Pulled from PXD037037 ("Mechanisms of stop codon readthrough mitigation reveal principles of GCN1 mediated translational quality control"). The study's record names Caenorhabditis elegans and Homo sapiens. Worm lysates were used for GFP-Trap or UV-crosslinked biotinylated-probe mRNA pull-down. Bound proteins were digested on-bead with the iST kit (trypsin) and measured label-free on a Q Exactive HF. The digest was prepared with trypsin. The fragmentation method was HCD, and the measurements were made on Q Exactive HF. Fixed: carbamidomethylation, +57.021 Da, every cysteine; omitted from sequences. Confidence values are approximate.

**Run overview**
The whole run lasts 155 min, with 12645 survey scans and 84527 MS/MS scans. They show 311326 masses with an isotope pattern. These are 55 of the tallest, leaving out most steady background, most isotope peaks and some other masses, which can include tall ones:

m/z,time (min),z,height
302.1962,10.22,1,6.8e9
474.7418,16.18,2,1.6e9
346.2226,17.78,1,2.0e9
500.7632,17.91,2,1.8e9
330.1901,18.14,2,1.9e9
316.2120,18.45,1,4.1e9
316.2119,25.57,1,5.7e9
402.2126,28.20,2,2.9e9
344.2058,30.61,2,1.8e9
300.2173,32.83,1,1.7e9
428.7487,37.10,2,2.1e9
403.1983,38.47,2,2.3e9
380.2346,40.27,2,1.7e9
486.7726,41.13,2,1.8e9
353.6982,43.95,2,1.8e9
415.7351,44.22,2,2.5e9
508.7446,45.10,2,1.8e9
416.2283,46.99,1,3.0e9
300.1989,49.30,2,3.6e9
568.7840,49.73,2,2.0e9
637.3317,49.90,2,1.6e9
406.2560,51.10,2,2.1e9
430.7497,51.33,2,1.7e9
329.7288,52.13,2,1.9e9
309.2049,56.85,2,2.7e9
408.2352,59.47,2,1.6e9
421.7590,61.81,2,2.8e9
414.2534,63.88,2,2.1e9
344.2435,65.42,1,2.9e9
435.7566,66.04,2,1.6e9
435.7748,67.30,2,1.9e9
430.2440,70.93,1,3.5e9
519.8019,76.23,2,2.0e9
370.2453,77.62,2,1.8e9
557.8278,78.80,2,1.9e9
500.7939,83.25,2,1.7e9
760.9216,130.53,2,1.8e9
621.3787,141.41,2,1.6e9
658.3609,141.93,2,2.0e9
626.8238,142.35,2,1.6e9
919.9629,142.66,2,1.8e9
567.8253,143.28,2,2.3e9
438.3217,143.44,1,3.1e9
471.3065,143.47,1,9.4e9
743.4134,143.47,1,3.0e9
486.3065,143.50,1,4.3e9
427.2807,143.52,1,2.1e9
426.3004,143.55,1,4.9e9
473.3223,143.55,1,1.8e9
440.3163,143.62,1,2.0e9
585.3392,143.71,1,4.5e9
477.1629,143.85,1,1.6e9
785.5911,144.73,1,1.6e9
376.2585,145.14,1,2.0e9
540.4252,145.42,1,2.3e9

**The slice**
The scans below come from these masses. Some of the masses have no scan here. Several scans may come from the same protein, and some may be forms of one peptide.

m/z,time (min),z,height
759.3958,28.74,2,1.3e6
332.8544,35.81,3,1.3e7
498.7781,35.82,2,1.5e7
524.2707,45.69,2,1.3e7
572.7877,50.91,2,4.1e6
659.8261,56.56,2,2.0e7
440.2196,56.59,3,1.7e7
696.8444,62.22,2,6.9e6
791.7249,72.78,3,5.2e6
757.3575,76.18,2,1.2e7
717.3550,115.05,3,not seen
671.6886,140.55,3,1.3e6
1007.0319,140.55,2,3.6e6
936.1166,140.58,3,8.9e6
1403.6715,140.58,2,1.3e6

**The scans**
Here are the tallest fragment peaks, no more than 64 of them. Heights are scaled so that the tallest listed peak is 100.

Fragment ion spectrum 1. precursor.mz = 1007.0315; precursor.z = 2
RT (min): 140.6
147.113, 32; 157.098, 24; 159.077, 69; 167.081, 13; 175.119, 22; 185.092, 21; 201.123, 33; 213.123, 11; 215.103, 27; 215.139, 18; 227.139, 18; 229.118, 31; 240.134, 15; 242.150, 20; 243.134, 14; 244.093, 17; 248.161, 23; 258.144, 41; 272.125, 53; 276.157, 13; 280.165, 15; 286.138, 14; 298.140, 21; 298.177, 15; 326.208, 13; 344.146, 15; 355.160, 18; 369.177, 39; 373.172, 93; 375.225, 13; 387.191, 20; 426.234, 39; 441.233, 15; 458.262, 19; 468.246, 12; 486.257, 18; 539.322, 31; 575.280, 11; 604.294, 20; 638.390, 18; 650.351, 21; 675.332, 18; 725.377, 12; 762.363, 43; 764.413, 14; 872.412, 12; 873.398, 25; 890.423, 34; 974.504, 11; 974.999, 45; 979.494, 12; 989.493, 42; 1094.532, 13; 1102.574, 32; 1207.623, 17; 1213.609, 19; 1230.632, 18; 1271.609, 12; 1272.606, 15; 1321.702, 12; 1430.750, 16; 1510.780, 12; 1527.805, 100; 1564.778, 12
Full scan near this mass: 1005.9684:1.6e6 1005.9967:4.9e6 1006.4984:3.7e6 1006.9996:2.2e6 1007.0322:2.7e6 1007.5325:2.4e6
Interpretation: SAVDLPSLQLVQSANDVEK
Assignment confidence: 0.99
Ion assignments: y(1) = 147.113, internal PS-CO = 157.098, b(2) = 159.077, internal PS-H2O = 167.081, internal PS = 185.092, internal SL = 201.123, internal VD = 215.103, internal DL = 229.118, b(3)-H2O = 240.134, internal LQ = 242.150, b(3) = 258.144, y(2) = 276.157, internal LPS-H2O = 280.165, internal AVD = 286.138, internal LPS = 298.177, internal DVE = 344.146, b(4)-H2O = 355.160, b(4) = 373.172, y(3) = 375.225, internal PSLQ = 426.234, a(5) = 458.262, b(5)-H2O = 468.246, b(5) = 486.257, internal PSLQL = 539.322, y(5) = 604.294, internal PSLQLV = 638.390, y(6) = 675.332, y(7) = 762.363, y(14)^2 = 764.413, y(8)-H2O = 872.412, y(8)-NH3 = 873.398, y(8) = 890.423, y(9) = 989.493, y(10) = 1102.574, y(11)-NH3 = 1213.609, y(11) = 1230.632, b(13)-NH3 = 1321.702, y(13) = 1430.750, y(14)-NH3 = 1510.780, y(14) = 1527.805

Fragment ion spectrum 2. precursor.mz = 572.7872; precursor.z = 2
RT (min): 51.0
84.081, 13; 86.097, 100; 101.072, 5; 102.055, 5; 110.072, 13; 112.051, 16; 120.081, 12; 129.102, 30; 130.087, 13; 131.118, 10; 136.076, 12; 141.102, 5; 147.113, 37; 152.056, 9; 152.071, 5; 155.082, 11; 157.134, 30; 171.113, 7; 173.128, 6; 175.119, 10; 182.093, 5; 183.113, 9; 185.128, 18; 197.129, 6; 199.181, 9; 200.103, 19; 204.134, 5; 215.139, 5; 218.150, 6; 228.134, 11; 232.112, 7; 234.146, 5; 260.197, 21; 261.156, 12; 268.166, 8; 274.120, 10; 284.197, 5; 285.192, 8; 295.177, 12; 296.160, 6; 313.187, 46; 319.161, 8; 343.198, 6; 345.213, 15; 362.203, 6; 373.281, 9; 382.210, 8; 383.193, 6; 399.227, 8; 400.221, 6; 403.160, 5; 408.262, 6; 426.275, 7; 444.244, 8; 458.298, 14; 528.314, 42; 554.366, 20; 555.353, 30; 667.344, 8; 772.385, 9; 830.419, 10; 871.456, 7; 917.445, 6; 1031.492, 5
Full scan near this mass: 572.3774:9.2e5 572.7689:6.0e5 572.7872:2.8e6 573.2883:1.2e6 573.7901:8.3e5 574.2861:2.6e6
Interpretation: INSYGTFGASK
Assignment confidence: 0.99
Ion assignments: imm K-NH3 = 84.081, imm L/I = 86.097, imm F = 120.081, y(1)-H2O = 129.102, y(1)-NH3 = 130.087, imm Y = 136.076, y(1) = 147.113, b(2) = 228.134, y(2) = 234.146, y(4) = 362.203, y(7) = 667.344, y(8) = 830.419, y(9) = 917.445, y(10) = 1031.492

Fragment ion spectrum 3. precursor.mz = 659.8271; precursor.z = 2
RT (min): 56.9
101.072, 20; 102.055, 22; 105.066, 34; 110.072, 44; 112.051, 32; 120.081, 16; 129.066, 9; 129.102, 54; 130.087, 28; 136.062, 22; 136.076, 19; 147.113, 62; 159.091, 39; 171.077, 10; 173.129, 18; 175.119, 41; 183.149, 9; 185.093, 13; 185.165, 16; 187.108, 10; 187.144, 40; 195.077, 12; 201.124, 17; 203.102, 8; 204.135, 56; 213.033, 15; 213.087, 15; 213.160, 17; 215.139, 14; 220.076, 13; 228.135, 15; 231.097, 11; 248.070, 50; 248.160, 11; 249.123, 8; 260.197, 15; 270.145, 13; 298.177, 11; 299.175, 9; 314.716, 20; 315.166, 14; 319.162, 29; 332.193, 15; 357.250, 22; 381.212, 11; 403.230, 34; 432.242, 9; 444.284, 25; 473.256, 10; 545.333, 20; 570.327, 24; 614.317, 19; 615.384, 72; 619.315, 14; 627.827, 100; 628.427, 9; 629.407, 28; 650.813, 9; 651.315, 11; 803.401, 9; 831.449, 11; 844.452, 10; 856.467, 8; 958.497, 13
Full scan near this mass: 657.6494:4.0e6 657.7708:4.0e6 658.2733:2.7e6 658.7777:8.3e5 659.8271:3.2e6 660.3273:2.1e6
Interpretation: SCLNNGQLIDGK
Assignment confidence: 0.99
Ion assignments: imm Q = 101.072, y(1)-H2O = 129.102, y(1)-NH3 = 130.087, y(1) = 147.113, y(2)-NH3 = 187.108, y(2) = 204.135, a(2) = 220.076, b(2) = 248.070, y(3) = 319.162, y(4) = 432.242, y(5) = 545.333, parent-NH3^2 = 651.315, y(8) = 844.452, y(9) = 958.497

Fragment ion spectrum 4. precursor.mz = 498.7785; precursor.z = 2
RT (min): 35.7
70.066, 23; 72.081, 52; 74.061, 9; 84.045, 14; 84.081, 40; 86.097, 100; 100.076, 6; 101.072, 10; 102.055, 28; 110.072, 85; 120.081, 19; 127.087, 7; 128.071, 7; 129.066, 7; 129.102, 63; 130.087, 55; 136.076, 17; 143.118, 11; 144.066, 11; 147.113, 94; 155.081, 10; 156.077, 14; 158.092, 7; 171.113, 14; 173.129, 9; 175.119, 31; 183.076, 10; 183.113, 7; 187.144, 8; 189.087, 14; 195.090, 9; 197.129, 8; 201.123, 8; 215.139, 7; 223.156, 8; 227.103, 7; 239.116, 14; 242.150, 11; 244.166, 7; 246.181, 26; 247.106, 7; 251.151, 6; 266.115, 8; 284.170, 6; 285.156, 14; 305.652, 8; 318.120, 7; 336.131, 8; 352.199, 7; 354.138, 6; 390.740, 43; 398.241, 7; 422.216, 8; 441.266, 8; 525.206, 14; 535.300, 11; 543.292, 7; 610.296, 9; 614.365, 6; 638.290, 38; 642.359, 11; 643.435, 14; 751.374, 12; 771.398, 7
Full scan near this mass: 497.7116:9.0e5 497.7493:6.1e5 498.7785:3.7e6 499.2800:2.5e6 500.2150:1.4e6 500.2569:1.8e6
Interpretation: DTHGNLLVK
Assignment confidence: 0.99
Ion assignments: imm V = 72.081, imm T = 74.061, imm K-NH3 = 84.081, imm L/I = 86.097, imm H = 110.072, y(1)-H2O = 129.102, y(1)-NH3 = 130.087, y(1) = 147.113, a(2) = 189.087, internal HG = 195.090, internal TH = 239.116, y(2) = 246.181, internal GNL = 285.156, b(3)-H2O = 336.131, b(3) = 354.138, y(7)^2 = 390.740, internal GNLL = 398.241, internal HGNL = 422.216, y(8)^2 = 441.266, b(5) = 525.206, a(6) = 610.296, b(6) = 638.290, b(7) = 751.374

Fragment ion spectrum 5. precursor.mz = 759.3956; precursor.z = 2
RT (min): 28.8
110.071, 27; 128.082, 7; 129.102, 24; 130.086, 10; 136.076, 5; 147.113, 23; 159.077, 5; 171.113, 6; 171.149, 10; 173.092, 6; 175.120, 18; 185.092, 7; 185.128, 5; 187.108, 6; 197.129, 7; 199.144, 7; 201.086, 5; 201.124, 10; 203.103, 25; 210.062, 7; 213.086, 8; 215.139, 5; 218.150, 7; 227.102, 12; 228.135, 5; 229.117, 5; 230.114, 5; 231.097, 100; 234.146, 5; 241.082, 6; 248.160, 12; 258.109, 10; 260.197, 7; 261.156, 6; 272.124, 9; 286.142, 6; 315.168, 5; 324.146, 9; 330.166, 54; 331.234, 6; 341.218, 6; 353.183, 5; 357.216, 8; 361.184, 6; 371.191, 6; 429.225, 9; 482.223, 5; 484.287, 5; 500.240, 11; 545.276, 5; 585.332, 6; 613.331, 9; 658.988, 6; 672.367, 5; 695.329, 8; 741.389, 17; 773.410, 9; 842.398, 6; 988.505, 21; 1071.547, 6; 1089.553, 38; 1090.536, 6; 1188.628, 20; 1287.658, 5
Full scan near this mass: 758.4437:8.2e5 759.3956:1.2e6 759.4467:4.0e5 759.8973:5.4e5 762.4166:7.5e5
Interpretation: TEVVTSQTSTHVTK
Assignment confidence: 0.99
Ion assignments: imm H = 110.071, y(1)-H2O = 129.102, y(1)-NH3 = 130.086, y(1) = 147.113, internal VV-CO = 171.149, internal VV = 199.144, internal VT = 201.124, a(2) = 203.103, b(2)-H2O = 213.086, internal EV = 229.117, internal QT = 230.114, b(2) = 231.097, y(2) = 248.160, b(3) = 330.166, y(4) = 484.287, y(10)^2 = 545.276, y(5) = 585.332, y(6) = 672.367, y(7) = 773.410, y(9) = 988.505, y(10)-H2O = 1071.547, y(10) = 1089.553, y(11) = 1188.628

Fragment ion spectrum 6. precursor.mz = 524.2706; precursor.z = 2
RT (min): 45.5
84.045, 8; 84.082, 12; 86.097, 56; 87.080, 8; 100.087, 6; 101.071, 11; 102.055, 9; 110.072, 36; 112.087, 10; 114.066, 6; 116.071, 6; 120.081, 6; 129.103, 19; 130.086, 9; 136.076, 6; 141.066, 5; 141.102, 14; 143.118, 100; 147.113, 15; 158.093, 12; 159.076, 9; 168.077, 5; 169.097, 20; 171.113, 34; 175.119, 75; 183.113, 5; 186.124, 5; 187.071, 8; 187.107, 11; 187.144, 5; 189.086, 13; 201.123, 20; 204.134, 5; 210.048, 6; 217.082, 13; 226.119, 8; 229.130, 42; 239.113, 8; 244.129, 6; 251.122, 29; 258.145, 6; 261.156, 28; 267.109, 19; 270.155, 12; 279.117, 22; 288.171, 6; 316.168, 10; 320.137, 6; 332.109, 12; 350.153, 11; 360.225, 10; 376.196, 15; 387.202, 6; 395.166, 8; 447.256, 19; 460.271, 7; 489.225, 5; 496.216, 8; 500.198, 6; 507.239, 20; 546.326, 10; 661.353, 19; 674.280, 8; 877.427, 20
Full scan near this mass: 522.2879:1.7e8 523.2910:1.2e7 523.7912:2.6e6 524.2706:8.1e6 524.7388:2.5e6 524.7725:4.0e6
Interpretation: GLSEDVSVNK
Assignment confidence: 0.99
Ion assignments: imm E-H2O = 84.045, imm K-NH3 = 84.082, imm L/I = 86.097, imm E = 102.055, y(1)-H2O = 129.103, y(1)-NH3 = 130.086, a(2) = 143.118, y(1) = 147.113, b(2) = 171.113, y(2)-NH3 = 244.129, b(3) = 258.145, y(2) = 261.156, internal SED = 332.109, y(3) = 360.225, y(4) = 447.256, y(5) = 546.326, y(6) = 661.353, y(8) = 877.427

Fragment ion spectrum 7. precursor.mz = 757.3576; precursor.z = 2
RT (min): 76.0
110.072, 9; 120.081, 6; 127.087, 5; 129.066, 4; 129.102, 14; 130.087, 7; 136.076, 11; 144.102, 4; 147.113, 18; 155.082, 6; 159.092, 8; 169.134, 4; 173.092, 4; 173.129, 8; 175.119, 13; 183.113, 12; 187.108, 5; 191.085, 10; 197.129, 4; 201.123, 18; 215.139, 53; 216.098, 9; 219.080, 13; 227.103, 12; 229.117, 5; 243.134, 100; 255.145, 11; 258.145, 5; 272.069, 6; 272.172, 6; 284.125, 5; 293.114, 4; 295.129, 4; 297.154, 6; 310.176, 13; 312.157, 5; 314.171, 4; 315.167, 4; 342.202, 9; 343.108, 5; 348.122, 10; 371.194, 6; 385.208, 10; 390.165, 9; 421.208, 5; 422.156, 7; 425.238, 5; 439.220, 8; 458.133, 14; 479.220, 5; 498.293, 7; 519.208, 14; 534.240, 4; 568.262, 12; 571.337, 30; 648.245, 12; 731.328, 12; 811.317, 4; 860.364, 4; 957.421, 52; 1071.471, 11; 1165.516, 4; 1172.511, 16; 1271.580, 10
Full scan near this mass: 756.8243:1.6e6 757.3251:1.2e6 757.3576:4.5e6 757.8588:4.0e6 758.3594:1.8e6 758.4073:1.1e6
Interpretation: LEVTNPEYEEYK
Assignment confidence: 0.99
Ion assignments: y(1)-H2O = 129.102, y(1)-NH3 = 130.087, imm Y = 136.076, y(1) = 147.113, internal VT-CO = 173.129, internal VT-H2O = 183.113, internal VT = 201.123, a(2) = 215.139, internal TN = 216.098, internal PE = 227.103, internal EV = 229.117, b(2) = 243.134, internal EY = 293.114, internal VTN-H2O = 297.154, y(2) = 310.176, internal VTN = 315.167, b(3) = 342.202, internal PEY = 390.165, y(3)-H2O = 421.208, internal EYE = 422.156, b(4)-H2O = 425.238, y(3) = 439.220, internal PEYE = 519.208, y(4) = 568.262, y(5) = 731.328, internal PEYEEY = 811.317, y(6) = 860.364, y(7) = 957.421, y(8) = 1071.471, y(9) = 1172.511, y(10) = 1271.580

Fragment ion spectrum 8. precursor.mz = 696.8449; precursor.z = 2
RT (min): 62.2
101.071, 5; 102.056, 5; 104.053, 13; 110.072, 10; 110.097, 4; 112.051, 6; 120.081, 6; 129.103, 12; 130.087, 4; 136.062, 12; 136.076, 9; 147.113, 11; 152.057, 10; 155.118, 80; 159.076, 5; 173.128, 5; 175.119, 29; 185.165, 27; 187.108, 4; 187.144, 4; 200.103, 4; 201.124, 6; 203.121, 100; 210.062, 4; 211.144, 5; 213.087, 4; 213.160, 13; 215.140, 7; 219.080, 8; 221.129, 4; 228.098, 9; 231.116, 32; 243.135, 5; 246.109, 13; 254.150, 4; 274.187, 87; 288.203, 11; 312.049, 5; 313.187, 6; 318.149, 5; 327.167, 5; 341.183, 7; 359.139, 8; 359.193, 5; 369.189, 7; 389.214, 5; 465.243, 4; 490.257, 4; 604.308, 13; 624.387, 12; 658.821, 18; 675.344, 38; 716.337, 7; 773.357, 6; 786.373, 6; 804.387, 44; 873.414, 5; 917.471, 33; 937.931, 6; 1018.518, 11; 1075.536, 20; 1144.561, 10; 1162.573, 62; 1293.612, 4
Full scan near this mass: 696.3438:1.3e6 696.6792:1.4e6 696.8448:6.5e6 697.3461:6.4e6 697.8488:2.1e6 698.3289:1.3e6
Interpretation: VMSGTLEANTDVR
Assignment confidence: 0.99
Ion assignments: imm E = 102.056, imm M = 104.053, internal GT = 159.076, y(1) = 175.119, internal TL-CO = 187.144, a(2) = 203.121, internal TL = 215.140, internal MS = 219.080, internal SGT-H2O = 228.098, b(2) = 231.116, internal LE = 243.135, internal SGT = 246.109, y(2) = 274.187, b(3) = 318.149, internal SGTL = 359.193, y(3) = 389.214, y(4) = 490.257, y(5) = 604.308, y(6) = 675.344, y(7)-H2O = 786.373, y(7) = 804.387, y(8) = 917.471, y(9) = 1018.518, y(10) = 1075.536, y(11)-H2O = 1144.561, y(11) = 1162.573, y(12) = 1293.612

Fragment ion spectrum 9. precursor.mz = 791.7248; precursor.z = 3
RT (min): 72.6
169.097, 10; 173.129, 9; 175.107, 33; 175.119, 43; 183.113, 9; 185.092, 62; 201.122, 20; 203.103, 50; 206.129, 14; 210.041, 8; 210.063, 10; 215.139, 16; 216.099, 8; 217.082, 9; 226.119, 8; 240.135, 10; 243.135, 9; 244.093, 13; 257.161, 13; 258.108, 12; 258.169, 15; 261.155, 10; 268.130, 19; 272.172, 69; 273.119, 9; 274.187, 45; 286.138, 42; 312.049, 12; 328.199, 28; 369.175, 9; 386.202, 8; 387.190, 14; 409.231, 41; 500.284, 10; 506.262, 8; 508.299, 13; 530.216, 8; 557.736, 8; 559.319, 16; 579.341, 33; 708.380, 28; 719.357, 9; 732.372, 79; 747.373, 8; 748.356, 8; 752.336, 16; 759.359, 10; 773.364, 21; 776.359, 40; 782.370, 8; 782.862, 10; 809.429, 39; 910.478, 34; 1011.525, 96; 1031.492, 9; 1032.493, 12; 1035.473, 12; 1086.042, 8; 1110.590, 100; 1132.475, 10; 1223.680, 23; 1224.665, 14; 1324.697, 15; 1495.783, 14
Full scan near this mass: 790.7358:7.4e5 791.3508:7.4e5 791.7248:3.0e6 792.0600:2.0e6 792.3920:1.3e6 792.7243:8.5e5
Interpretation: TTTTTDEQGNTIVTTTEAVHPR
Assignment confidence: 0.99
Ion assignments: internal VT-CO = 173.129, a(2) = 175.107, y(1) = 175.119, internal VT-H2O = 183.113, b(2)-H2O = 185.092, internal VT = 201.122, b(2) = 203.103, internal TI = 215.139, internal NT = 216.099, internal TD = 217.082, internal EQ = 258.108, y(2) = 272.172, internal GNT = 273.119, b(3)-H2O = 286.138, internal GNTI = 386.202, b(4)-H2O = 387.190, y(3) = 409.231, y(9)^2 = 506.262, y(4) = 508.299, y(5) = 579.341, y(6) = 708.380, y(7) = 809.429, y(8) = 910.478, y(9) = 1011.525, y(20)^2 = 1086.042, y(10) = 1110.590, b(11)-H2O = 1132.475, y(11) = 1223.680, y(14) = 1495.783

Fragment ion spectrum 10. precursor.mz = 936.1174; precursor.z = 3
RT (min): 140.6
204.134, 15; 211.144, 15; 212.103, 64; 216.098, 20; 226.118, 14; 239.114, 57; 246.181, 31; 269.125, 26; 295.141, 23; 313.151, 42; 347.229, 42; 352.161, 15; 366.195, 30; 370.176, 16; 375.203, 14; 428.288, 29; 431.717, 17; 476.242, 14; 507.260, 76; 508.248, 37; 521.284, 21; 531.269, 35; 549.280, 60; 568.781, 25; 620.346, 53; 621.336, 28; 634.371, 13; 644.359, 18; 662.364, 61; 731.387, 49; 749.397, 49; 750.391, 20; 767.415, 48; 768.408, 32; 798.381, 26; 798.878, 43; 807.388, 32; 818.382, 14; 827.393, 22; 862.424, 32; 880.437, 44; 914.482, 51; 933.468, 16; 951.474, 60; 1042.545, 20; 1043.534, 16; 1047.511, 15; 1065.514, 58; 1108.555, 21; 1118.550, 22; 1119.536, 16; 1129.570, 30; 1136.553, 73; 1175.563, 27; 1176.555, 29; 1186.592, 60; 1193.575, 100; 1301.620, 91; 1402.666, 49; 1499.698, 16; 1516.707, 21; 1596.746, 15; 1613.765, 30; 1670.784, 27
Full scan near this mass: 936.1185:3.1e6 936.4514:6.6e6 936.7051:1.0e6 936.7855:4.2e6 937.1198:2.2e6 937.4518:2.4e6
Interpretation: HTGPGVLSMANAGPNTN[Deamidated]GSQFFLCTVK
Assignment confidence: 0.99
Ion assignments: internal PN = 212.103, internal NT = 216.098, internal AGP = 226.118, b(2) = 239.114, y(2) = 246.181, internal GPN = 269.125, internal PNT-H2O = 295.141, internal PNT = 313.151, y(3) = 347.229, b(8)-H2O^2 = 366.195, internal GPNT = 370.176, b(8)^2 = 375.203, b(9)-H2O^2 = 431.717, b(10)^2 = 476.242, y(4) = 507.260, a(6) = 521.284, b(6)-H2O = 531.269, b(6) = 549.280, b(12)^2 = 568.781, y(5) = 620.346, a(7) = 634.371, b(7)-H2O = 644.359, b(7) = 662.364, b(8)-H2O = 731.387, b(8) = 749.397, y(6)-NH3 = 750.391, y(6) = 767.415, y(14)-H2O^2 = 798.381, y(14)-NH3^2 = 798.878, y(14)^2 = 807.388, y(15)-NH3^2 = 827.393, b(9)-H2O = 862.424, b(9) = 880.437, y(7) = 914.482, b(10)-H2O = 933.468, b(10) = 951.474, y(8) = 1042.545, b(11)-H2O = 1047.511, b(11) = 1065.514, a(12) = 1108.555, b(12)-H2O = 1118.550, b(12)-NH3 = 1119.536, y(9) = 1129.570, b(12) = 1136.553, b(13)-H2O = 1175.563, b(13)-NH3 = 1176.555, y(10) = 1186.592, b(13) = 1193.575, y(11) = 1301.620, y(12) = 1402.666, y(13)-NH3 = 1499.698, y(13) = 1516.707, y(14)-NH3 = 1596.746, y(14) = 1613.765, y(15) = 1670.784

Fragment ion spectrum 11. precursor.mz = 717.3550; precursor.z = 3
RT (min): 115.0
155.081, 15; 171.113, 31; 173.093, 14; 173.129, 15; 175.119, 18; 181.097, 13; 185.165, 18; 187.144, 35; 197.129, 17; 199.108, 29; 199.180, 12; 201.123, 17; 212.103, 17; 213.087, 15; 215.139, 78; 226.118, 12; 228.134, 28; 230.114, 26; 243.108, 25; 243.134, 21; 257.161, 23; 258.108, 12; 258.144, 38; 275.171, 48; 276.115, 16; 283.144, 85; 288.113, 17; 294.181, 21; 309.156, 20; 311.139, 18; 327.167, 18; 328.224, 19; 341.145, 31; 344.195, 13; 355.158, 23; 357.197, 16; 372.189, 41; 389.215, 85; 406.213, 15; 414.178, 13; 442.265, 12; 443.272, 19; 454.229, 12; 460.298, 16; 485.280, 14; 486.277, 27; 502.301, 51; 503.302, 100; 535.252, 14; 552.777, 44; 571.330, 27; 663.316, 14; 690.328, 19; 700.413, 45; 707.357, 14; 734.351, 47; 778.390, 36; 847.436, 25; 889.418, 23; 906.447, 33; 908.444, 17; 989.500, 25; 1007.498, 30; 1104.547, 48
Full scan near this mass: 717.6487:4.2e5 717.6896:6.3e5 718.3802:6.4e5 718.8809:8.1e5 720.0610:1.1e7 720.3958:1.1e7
Interpretation: IEQTYLGPADSQLAQEMQK
Assignment confidence: 0.90
Ion assignments: a(2) = 215.139, b(2) = 243.134, y(2)-H2O = 257.161, y(2)-NH3 = 258.144, y(2) = 275.171, y(3) = 406.213, b(4)-H2O = 454.229, y(4) = 535.252, y(5) = 663.316, y(6) = 734.351, y(7) = 847.436

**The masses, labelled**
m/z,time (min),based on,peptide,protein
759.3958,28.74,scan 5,TEVVTSQTSTHVTK,mua-3
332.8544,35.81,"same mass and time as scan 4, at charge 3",DTHGNLLVK,C02B10.3
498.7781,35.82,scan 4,DTHGNLLVK,C02B10.3
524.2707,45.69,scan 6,GLSEDVSVNK,eftu-2
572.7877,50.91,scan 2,INSYGTFGASK,pezo-1
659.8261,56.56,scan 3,SCLNNGQLIDGK,C02B10.3
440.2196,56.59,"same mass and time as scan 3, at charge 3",SCLNNGQLIDGK,C02B10.3
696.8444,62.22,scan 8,VMSGTLEANTDVR,eftu-2
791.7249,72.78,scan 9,TTTTTDEQGNTIVTTTEAVHPR,mua-3
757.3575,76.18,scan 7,LEVTNPEYEEYK,C02B10.3
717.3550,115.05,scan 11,IEQTYLGPADSQLAQEMQK,eftu-2
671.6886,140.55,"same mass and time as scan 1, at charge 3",SAVDLPSLQLVQSANDVEK,pezo-1
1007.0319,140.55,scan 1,SAVDLPSLQLVQSANDVEK,pezo-1
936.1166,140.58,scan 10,HTGPGVLSMANAGPNTN[Deamidated]GSQFFLCTVK,cyn-3 (or a close relative)
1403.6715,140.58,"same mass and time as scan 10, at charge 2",HTGPGVLSMANAGPNTN[Deamidated]GSQFFLCTVK,cyn-3 (or a close relative)

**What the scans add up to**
- Scans 1 and 2: 2 peptides of Piezo-type mechanosensitive ion channel component 1 (pezo-1, A0A061ACU2). These scans cover residues 594-604 and 1566-1584 of its 2442 residues.
- Scans 3, 4 and 7: 3 peptides of EGF-like domain-containing protein C02B10.3 (C02B10.3, O44443). These scans cover residues 24-32, 64-75 and 189-200 of its 247 residues.
- Scans 5 and 9: 2 peptides of Transmembrane cell adhesion receptor mua-3 (mua-3, P34576). These scans cover residues 3581-3602 and 3753-3766 of its 3767 residues.
- Scans 6, 8 and 11: 3 peptides of Tr-type G domain-containing protein (eftu-2, Q23463). These scans cover residues 453-471, 500-512 and 946-955 of its 974 residues.